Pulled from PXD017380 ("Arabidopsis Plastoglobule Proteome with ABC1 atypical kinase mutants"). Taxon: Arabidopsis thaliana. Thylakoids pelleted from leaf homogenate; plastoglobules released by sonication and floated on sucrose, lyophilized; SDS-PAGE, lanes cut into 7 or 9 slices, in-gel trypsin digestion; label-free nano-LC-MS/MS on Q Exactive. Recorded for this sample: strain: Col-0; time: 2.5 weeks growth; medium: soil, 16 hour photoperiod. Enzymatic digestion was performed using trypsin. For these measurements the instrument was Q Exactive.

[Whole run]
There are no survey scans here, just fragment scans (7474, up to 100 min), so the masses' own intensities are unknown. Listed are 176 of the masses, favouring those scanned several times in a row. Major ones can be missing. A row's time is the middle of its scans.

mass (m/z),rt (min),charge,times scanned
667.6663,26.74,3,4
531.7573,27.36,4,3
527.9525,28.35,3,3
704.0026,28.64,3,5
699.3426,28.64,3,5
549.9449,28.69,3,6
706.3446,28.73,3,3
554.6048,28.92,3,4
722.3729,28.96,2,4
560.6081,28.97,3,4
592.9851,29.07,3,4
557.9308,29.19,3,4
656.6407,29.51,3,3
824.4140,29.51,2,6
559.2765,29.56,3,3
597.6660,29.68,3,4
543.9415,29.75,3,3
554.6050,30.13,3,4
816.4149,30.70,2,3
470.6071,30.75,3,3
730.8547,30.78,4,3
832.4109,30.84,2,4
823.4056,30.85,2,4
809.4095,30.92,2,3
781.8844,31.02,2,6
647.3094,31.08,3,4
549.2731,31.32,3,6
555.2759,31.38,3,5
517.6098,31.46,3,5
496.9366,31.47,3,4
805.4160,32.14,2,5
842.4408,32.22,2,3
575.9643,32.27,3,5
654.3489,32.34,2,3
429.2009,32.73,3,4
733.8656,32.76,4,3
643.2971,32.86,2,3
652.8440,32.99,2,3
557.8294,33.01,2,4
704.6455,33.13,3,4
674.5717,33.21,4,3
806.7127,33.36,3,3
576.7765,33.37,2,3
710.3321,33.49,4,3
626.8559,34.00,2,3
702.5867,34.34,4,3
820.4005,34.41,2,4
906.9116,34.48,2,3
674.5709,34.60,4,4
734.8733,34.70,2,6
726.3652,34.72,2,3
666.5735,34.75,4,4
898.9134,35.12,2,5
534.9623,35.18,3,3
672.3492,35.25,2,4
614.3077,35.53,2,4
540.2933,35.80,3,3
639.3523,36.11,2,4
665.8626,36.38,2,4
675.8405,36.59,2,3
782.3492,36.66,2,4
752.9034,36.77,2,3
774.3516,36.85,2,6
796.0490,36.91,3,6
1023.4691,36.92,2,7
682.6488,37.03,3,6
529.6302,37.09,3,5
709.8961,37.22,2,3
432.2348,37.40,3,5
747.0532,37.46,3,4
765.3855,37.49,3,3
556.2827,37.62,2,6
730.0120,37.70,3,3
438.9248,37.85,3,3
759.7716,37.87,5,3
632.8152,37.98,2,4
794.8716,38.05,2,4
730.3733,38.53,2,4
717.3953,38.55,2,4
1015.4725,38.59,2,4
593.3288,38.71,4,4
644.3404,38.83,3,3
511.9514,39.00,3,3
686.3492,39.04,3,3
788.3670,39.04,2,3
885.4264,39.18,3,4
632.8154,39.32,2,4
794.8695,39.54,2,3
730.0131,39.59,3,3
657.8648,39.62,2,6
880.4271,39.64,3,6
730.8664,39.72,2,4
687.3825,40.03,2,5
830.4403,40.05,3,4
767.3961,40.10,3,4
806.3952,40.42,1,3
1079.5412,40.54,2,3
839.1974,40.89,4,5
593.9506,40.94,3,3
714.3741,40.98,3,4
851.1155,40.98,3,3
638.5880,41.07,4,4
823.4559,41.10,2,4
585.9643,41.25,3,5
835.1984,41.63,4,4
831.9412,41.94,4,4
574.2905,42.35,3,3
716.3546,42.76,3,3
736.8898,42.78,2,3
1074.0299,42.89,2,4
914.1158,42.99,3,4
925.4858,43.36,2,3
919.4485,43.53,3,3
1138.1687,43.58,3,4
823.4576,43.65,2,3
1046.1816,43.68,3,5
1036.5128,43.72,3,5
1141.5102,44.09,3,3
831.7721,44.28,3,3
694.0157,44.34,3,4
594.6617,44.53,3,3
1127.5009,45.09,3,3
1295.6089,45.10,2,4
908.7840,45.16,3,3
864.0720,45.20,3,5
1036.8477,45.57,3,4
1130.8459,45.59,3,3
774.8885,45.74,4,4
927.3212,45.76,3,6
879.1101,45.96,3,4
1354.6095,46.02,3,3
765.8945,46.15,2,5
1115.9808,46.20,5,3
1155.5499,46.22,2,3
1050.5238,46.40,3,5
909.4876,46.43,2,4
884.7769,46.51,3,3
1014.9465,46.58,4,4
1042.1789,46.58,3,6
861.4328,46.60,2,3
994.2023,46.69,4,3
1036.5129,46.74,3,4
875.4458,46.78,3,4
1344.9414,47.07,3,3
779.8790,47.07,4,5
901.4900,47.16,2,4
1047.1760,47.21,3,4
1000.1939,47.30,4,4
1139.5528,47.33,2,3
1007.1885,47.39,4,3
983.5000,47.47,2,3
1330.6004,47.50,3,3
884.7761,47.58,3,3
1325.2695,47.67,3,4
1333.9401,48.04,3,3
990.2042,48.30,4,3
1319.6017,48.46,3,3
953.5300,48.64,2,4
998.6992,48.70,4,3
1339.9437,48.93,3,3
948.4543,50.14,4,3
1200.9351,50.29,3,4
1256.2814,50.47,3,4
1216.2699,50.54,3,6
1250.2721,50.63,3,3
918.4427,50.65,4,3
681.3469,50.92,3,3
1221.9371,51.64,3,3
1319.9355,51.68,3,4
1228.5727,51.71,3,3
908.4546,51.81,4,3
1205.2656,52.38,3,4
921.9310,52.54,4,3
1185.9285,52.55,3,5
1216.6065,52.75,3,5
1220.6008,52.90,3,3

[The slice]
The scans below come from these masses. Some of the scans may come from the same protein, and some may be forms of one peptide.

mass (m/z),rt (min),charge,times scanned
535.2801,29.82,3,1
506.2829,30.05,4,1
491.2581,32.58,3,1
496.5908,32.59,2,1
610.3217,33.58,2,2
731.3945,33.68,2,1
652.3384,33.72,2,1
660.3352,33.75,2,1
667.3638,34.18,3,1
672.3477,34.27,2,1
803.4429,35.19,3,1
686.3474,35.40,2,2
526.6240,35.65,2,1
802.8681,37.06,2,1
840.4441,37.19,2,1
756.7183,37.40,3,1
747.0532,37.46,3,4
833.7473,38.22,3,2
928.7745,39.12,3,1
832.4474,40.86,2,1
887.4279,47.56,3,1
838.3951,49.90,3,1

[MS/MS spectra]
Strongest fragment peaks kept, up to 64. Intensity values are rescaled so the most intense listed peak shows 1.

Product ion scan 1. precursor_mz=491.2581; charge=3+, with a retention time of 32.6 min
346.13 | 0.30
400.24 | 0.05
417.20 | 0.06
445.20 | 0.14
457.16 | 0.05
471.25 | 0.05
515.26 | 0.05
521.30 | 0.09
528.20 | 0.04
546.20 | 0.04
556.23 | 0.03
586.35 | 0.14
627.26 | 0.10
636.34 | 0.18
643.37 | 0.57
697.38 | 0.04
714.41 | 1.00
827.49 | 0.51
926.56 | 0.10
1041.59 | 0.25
Possible peptides:
1) AETEDVIAGWRPK: 0.99
Source protein: Valyl-tRNA synthetase (AT9943_LOCUS19329, A0A7G2F850)
Fragment annotation: 445.20 -> internal TEDV, 471.25 -> internal AGWR, 521.30 -> y9^2, 528.20 -> b5-18, 546.20 -> b5, 586.35 -> y4, 627.26 -> b6-18, 636.34 -> y11^2, 643.37 -> y5, 697.38 -> y6-17, 714.41 -> y6, 827.49 -> y7, 926.56 -> y8, 1041.59 -> y9

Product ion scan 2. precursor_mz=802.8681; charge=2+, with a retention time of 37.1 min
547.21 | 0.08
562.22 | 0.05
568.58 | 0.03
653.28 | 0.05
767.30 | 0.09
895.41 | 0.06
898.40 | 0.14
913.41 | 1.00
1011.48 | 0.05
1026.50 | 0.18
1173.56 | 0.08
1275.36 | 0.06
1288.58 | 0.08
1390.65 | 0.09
Possible peptides:
1) TNTDFLP[Oxidation]YNGDGFK: 0.30
2) something unlisted: 0.70
Source protein: Oxygen-evolving enhancer protein 2-1, chloroplastic (PSBP1, Q42029), if the peptide is right
Fragment annotation: 562.22 -> b5-17, 913.41 -> y8, 1026.50 -> y9, 1173.56 -> y10, 1288.58 -> y11

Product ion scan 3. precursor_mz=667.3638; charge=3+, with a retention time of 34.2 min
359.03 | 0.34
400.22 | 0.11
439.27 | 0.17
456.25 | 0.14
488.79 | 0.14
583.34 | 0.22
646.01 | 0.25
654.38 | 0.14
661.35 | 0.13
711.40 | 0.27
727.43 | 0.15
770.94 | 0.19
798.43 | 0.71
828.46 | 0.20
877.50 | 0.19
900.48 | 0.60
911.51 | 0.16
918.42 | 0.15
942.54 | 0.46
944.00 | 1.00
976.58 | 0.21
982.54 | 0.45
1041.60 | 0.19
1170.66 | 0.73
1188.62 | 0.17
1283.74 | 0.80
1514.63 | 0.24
Possible peptides:
1) LSGSDSGIIEVNLDRPVTK: 0.99
Source protein: Probable enoyl-CoA hydratase 2, mitochondrial (At4g16800, F4JML5)
Fragment annotation: 661.35 -> precursor-18^3, 727.43 -> y13^2, 770.94 -> y14^2, 828.46 -> y15^2, 900.48 -> y17^2, 942.54 -> y8, 944.00 -> y18^2, 1041.60 -> y9, 1170.66 -> y10, 1283.74 -> y11

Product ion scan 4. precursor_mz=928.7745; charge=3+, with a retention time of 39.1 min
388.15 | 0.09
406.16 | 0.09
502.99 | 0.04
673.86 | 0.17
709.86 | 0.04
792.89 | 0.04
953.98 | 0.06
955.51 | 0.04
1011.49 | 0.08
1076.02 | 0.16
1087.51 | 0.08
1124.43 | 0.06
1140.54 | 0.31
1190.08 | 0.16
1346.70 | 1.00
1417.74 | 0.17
Possible peptides:
1) EFEVEEDGFADVAPPKEQSFSADLK: 0.90
Source protein: RNA-binding protein CP29B, chloroplastic (CP29B, Q9ZUU4)
Fragment annotation: 388.15 -> b3-18, 406.16 -> b3, 673.86 -> y12^2, 953.98 -> y18^2, 1011.49 -> y19^2, 1076.02 -> y20^2, 1140.54 -> y21^2, 1190.08 -> y22^2, 1346.70 -> y12, 1417.74 -> y13

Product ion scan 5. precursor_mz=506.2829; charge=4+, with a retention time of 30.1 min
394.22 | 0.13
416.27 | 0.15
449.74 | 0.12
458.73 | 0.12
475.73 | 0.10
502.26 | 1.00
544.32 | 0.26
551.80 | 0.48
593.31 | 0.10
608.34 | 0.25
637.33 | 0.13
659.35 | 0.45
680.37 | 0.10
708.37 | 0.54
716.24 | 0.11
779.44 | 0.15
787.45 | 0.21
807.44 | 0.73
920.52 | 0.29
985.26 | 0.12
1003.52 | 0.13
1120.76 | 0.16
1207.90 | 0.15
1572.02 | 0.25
Possible peptides:
1) ITLHGDAVLVSEKDQAAVR: 0.90
Source protein: Non-canonical heme oxygenase HOZ, chloroplastic (HOZ, Q8LDU1)
Fragment annotation: 394.22 -> y7^2, 449.74 -> y8-18^2, 502.26 -> y9^2, 544.32 -> y5, 551.80 -> y10^2, 608.34 -> y11^2, 637.33 -> b6, 659.35 -> y6, 680.37 -> a7, 708.37 -> b7, 787.45 -> y7, 807.44 -> b8, 920.52 -> b9, 1003.52 -> y9

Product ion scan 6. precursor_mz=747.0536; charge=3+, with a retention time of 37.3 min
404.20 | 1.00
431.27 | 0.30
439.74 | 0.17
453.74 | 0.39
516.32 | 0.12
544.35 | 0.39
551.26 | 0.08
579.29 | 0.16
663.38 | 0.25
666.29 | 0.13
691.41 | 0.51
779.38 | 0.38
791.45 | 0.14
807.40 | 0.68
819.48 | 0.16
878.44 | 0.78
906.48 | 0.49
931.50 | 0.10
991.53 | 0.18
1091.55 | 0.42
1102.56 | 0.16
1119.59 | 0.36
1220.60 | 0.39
Possible peptides: unknown

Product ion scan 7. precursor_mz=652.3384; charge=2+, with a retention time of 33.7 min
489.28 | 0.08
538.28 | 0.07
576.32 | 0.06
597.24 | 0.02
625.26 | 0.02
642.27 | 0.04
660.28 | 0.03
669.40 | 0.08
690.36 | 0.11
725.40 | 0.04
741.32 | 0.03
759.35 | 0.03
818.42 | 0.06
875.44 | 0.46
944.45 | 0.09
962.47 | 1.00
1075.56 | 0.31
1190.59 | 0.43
Possible peptides:
1) IDISGQNSWVGK: 0.99
Source protein: Triosephosphate isomerase, chloroplastic (TIM, Q9SKP6)
Fragment annotation: 489.28 -> y4, 538.28 -> y10^2, 576.32 -> y5, 690.36 -> y6, 818.42 -> y7, 875.44 -> y8, 962.47 -> y9, 1075.56 -> y10, 1190.59 -> y11

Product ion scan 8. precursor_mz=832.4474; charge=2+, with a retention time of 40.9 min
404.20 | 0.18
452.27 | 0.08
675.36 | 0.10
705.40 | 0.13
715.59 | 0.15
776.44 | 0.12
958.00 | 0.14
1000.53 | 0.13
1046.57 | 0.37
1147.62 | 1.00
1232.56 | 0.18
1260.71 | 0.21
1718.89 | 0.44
Possible peptides:
1) NFAAITGVNAGIASVMK: 0.90
Source protein: Chloroplastic import inner membrane translocase subunit HP30-1 (HP30-1, Q9SCK3)
Fragment annotation: 404.20 -> b4, 675.36 -> b7, 705.40 -> y7, 776.44 -> y8, 1046.57 -> y11, 1147.62 -> y12, 1260.71 -> y13

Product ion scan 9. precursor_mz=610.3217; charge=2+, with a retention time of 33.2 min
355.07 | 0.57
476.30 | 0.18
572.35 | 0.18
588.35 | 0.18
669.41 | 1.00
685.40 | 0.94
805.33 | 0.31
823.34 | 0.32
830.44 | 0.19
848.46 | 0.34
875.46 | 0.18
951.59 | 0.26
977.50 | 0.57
Possible peptides:
1) EIEYP[Oxidation]GQVLR: 0.35
2) something unlisted: 0.65
Source protein: Oxygen-evolving enhancer protein 2-1, chloroplastic (PSBP1, Q42029), if the peptide is right
Fragment annotation: 572.35 -> y5, 685.40 -> y6, 848.46 -> y7, 977.50 -> y8

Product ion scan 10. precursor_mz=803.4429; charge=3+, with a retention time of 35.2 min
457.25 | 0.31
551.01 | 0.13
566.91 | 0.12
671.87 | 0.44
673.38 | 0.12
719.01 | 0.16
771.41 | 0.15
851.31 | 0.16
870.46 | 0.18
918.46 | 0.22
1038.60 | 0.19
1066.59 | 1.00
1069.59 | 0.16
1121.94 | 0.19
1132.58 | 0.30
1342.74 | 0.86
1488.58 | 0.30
Possible peptides:
1) GDVTEIRVPVPLTLEQQEKEK: 0.90
Source protein: Ycf3-interacting protein 1, chloroplastic (Y3IP1, Q9LU01)
Fragment annotation: 671.87 -> y11^2, 771.41 -> b7, 870.46 -> b8, 918.46 -> y7, 1038.60 -> a10, 1066.59 -> b10, 1132.58 -> y9, 1342.74 -> y11

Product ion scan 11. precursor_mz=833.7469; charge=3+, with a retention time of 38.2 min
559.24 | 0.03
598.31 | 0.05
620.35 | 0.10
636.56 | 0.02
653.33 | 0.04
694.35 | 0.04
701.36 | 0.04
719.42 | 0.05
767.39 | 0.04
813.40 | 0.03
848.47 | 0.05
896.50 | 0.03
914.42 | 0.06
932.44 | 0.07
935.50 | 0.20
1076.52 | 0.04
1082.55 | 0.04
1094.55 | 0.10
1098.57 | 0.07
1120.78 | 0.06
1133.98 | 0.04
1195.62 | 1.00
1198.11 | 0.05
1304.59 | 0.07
Possible peptides:
1) ILC[Carbamidomethyl]HFETLSSDPSFEEHPPKK selected as M+1: 0.60
2) something unlisted: 0.40
Source protein: Uncharacterized protein AT4g30990 (F6I18.100, O65551), if the peptide is right
Fragment annotation: 598.31 -> y10^2, 653.33 -> b5-18, 914.42 -> y16^2, 1098.57 -> y9, 1195.62 -> y10

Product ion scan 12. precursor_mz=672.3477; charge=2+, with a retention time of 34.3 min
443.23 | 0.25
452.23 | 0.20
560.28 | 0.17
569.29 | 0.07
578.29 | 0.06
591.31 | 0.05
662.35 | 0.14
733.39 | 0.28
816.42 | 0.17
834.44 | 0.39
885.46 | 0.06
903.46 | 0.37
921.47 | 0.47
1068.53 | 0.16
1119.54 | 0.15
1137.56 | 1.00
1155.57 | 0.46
Possible peptides:
1) KFVESAATSFSVA: 0.99
Source protein: Oxygen-evolving enhancer protein 2-1, chloroplastic (PSBP1, Q42029)
Fragment annotation: 452.23 -> b9-18^2, 569.29 -> b11-18^2, 578.29 -> b11^2, 591.31 -> b5, 662.35 -> b6, 733.39 -> b7, 816.42 -> b8-18, 834.44 -> b8, 903.46 -> b9-18, 921.47 -> b9, 1068.53 -> b10, 1137.56 -> b11-18, 1155.57 -> b11

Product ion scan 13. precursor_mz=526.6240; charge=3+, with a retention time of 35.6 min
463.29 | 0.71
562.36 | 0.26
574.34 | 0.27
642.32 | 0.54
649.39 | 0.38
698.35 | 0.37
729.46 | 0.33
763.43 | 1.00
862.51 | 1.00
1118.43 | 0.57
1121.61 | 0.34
Possible peptides:
1) GPEFATIVNSVTSKK: 0.90
Source protein: Triosephosphate isomerase, chloroplastic (TIM, Q9SKP6)
Fragment annotation: 463.29 -> y4, 562.36 -> y5, 574.34 -> y11^2, 649.39 -> y6, 698.35 -> b7-18, 763.43 -> y7, 862.51 -> y8

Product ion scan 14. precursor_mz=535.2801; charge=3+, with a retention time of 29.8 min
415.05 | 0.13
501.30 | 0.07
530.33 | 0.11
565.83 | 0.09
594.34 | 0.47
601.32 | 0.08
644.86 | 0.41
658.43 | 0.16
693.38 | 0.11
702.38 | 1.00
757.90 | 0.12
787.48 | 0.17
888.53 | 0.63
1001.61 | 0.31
Possible peptides:
1) AEDTGELTEKEIIR: 0.99
Source protein: Protein MET1, chloroplastic (MET1, Q94BS2)
Fragment annotation: 501.30 -> y8^2, 530.33 -> y4, 565.83 -> y9^2, 594.34 -> y10^2, 644.86 -> y11^2, 658.43 -> y5, 693.38 -> y12-18^2, 702.38 -> y12^2, 757.90 -> y13-18^2, 787.48 -> y6, 888.53 -> y7, 1001.61 -> y8

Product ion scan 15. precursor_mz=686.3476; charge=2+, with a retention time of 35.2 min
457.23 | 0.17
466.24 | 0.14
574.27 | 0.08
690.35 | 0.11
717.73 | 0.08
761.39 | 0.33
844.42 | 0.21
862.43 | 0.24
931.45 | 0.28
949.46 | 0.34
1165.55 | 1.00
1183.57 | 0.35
Possible peptides:
1) KFVES[Formyl]AATSFSVA: 0.20
2) [Formyl]-KFVESAATSFSVA: 0.15
3) something unlisted: 0.65
The site of the modification is ambiguous.
Source protein: Oxygen-evolving enhancer protein 2-1, chloroplastic (PSBP1, Q42029), if the peptide is right
Fragment annotation under the best match: 466.24 -> b9-18^2, 690.35 -> b6, 761.39 -> b7, 844.42 -> b8-18, 862.43 -> b8, 931.45 -> b9-18, 949.46 -> b9, 1165.55 -> b11-18, 1183.57 -> b11

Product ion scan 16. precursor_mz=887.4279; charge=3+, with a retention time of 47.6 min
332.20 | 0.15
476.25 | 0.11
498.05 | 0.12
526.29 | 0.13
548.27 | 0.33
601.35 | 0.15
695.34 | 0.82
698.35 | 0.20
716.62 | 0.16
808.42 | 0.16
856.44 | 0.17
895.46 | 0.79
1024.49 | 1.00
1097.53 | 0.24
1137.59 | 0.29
Possible peptides:
1) VYVGNLSWGVDDM[Oxidation]ALESLFSEQGK: 0.90
Source protein: RNA-binding protein CP29B, chloroplastic (CP29B, Q9ZUU4)
Fragment annotation: 332.20 -> y3, 548.27 -> y5, 695.34 -> y6, 808.42 -> y7, 895.46 -> y8, 1024.49 -> y9, 1137.59 -> y10

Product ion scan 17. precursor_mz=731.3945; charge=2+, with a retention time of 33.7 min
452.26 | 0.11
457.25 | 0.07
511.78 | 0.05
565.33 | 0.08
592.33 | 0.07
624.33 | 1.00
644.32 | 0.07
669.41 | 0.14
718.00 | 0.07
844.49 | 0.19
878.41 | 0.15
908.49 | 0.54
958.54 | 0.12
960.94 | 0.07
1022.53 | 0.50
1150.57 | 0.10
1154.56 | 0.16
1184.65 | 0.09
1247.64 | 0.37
Possible peptides:
1) ITPQNPM[Oxidation]VISFAK: 0.99
Source protein: U2 small nuclear ribonucleoprotein B'' (U2B'', O22922)
Fragment annotation: 452.26 -> y4, 511.78 -> y9^2, 565.33 -> y5, 592.33 -> y11-64^2, 624.33 -> y11^2, 844.49 -> y8-64, 908.49 -> y8, 958.54 -> y9-64, 1022.53 -> y9, 1150.57 -> y10, 1247.64 -> y11

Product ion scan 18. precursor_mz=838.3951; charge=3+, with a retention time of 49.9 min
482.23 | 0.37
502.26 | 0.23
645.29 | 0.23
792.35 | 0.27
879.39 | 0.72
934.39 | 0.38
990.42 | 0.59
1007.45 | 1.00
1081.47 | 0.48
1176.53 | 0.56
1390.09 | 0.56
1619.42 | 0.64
Possible peptides:
1) TIGEM[Oxidation]EQEFLQALQSFYYDGK: 0.90
Source protein: PGR5-like protein 1A, chloroplastic (PGRL1A, Q8H112)
Fragment annotation: 482.23 -> y4, 645.29 -> y5, 879.39 -> y7, 934.39 -> b8, 990.42 -> y8-17, 1007.45 -> y8, 1081.47 -> b9, 1176.53 -> b10-18

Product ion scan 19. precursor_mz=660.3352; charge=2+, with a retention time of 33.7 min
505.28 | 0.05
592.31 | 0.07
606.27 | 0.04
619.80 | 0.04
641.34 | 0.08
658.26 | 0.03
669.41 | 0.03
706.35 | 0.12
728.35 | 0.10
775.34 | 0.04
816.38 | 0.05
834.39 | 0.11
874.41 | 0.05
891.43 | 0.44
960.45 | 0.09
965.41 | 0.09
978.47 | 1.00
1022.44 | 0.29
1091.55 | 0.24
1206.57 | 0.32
Compared with scan 7, this peptide measures about 15.99 Da heavier. Shifted by that mass: that scan's y4 to 505.28, y5 to 592.31, y6 to 706.35, y8 to 891.43, y9 to 978.47.
Possible peptides:
1) IDISGQNSW[Oxidation]VGK: 0.70
2) something unlisted: 0.30
Source protein: Triosephosphate isomerase, chloroplastic (TIM, Q9SKP6), if the peptide is right
Fragment annotation: 505.28 -> y4, 592.31 -> y5, 706.35 -> y6, 728.35 -> b7, 816.38 -> y7-18, 874.41 -> y8-17, 891.43 -> y8, 960.45 -> y9-18, 978.47 -> y9, 1091.55 -> y10, 1206.57 -> y11

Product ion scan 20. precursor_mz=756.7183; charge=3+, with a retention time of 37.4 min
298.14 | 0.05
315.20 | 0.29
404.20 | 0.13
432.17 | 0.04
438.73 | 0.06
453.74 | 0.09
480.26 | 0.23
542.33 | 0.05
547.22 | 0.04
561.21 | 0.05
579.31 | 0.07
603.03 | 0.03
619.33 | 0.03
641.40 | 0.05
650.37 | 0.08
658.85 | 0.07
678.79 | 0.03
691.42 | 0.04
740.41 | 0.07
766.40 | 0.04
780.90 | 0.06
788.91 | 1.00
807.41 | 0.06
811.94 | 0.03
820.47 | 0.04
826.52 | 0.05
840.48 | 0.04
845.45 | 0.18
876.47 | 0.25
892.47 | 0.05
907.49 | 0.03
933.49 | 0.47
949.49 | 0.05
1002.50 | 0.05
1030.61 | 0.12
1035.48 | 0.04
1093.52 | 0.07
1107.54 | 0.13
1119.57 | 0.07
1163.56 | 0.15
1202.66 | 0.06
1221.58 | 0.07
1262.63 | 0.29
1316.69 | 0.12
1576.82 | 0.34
Possible peptides:
1) TNTDFLPYNGDGFK[Carbamidomethyl]VQVPAK: 0.90
Source protein: Oxygen-evolving enhancer protein 2-1, chloroplastic (PSBP1, Q42029)
Fragment annotation: 315.20 -> y3, 432.17 -> b4, 542.33 -> y5, 547.22 -> internal PYNGD, 641.40 -> y6, 658.85 -> y12^2, 788.91 -> y14^2, 826.52 -> y7, 845.45 -> y15^2, 1030.61 -> y9, 1202.66 -> y11, 1316.69 -> y12, 1576.82 -> y14

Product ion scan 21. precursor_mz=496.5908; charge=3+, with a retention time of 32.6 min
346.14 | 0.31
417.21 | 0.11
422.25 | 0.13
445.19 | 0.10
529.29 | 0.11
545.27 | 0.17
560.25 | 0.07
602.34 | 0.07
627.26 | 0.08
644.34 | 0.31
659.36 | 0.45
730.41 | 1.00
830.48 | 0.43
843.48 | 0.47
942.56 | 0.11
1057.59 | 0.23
Compared with scan 1, the neutral mass is about 16.00 Da heavier. Moved by the same mass: scan 1's y4 to 602.34, y5 to 659.36, y6 to 730.41, y7 to 843.48, y8 to 942.56.
Possible peptides:
1) AETEDVIAGW[Oxidation]RPK: 0.55
2) AETEDVIAGWRP[Oxidation]K: 0.15
3) something unlisted: 0.30
The site of the modification is ambiguous.
Source protein: Valyl-tRNA synthetase (AT9943_LOCUS19329, A0A7G2F850), if the peptide is right
Fragment annotation under the best match: 422.25 -> y7^2, 529.29 -> y9^2, 602.34 -> y4, 627.26 -> b6-18, 644.34 -> y11^2, 659.36 -> y5, 730.41 -> y6, 843.48 -> y7, 942.56 -> y8, 1057.59 -> y9

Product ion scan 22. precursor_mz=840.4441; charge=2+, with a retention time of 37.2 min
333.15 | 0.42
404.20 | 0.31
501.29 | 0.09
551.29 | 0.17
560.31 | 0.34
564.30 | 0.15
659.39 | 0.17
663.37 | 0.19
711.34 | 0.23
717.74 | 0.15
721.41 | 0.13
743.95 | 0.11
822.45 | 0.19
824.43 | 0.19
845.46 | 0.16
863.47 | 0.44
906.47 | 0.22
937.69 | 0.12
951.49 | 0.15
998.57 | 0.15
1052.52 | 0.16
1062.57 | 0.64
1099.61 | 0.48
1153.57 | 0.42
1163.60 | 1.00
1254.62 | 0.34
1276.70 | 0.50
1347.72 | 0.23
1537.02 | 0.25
Compared with scan 8, the neutral mass is about 15.99 Da heavier. The peaks in common include scan 8's b4. Moved by the same mass: scan 8's y11 to 1062.57, y12 to 1163.60, y13 to 1276.70.
Possible peptides:
1) NFAAITGVNAGIASVM[Oxidation]K: 0.90
Source protein: Chloroplastic import inner membrane translocase subunit HP30-1 (HP30-1, Q9SCK3)
Fragment annotation: 404.20 -> b4, 551.29 -> y5, 906.47 -> y9, 998.57 -> y11-64, 1062.57 -> y11, 1099.61 -> y12-64, 1163.60 -> y12, 1276.70 -> y13, 1347.72 -> y14

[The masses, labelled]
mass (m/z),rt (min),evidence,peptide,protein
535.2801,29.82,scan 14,AEDTGELTEKEIIR,MET1
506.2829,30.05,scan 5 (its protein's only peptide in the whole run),ITLHGDAVLVSEKDQAAVR,HOZ (rests on one peptide)
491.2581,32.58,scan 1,AETEDVIAGWRPK,Valyl-tRNA synthetase (A0A7G2F850)
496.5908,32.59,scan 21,AETEDVIAGW[Oxidation]RPK (uncertain),"Valyl-tRNA synthetase (A0A7G2F850), if the peptide is right"
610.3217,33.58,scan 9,EIEYP[Oxidation]GQVLR (only a guess),"PSBP1, if the peptide is right"
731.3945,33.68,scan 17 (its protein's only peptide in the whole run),ITPQNPM[Oxidation]VISFAK,U2B'' (rests on one peptide)
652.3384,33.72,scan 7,IDISGQNSWVGK,TIM
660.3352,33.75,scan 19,IDISGQNSW[Oxidation]VGK (uncertain),"TIM, if the peptide is right"
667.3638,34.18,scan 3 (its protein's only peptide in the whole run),LSGSDSGIIEVNLDRPVTK,At4g16800 (rests on one peptide)
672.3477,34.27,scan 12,KFVESAATSFSVA,PSBP1
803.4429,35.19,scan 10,GDVTEIRVPVPLTLEQQEKEK,Y3IP1
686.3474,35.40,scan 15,KFVES[Formyl]AATSFSVA (only a guess),"PSBP1, if the peptide is right"
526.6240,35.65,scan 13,GPEFATIVNSVTSKK,TIM
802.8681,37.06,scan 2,TNTDFLP[Oxidation]YNGDGFK (only a guess),"PSBP1, if the peptide is right"
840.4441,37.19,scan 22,NFAAITGVNAGIASVM[Oxidation]K,HP30-1
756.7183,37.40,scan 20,TNTDFLPYNGDGFK[Carbamidomethyl]VQVPAK,PSBP1
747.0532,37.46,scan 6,unknown,-
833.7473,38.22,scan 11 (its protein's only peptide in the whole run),ILC[Carbamidomethyl]HFETLSSDPSFEEHPPKK selected as M+1 (uncertain),"F6I18.100, if the peptide is right (rests on one peptide)"
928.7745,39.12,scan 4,EFEVEEDGFADVAPPKEQSFSADLK,CP29B
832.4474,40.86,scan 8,NFAAITGVNAGIASVMK,HP30-1
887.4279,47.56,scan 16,VYVGNLSWGVDDM[Oxidation]ALESLFSEQGK,CP29B
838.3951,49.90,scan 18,TIGEM[Oxidation]EQEFLQALQSFYYDGK,PGRL1A

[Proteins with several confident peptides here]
- Scans 4 and 16: 2 peptides of RNA-binding protein CP29B, chloroplastic (CP29B, Q9ZUU4). These scans cover residues 68-92 and 206-229 of its 289 residues.
- Scans 7 and 13: 2 peptides of Triosephosphate isomerase, chloroplastic (TIM, Q9SKP6). These scans cover residues 119-130 and 298-312 of its 315 residues. Scan 19 may belong here too.
- Scans 12 and 20: 2 peptides of Oxygen-evolving enhancer protein 2-1, chloroplastic (PSBP1, Q42029). These scans cover residues 91-110 and 251-263 of its 263 residues. Scans 2, 9 and 15 may belong here too.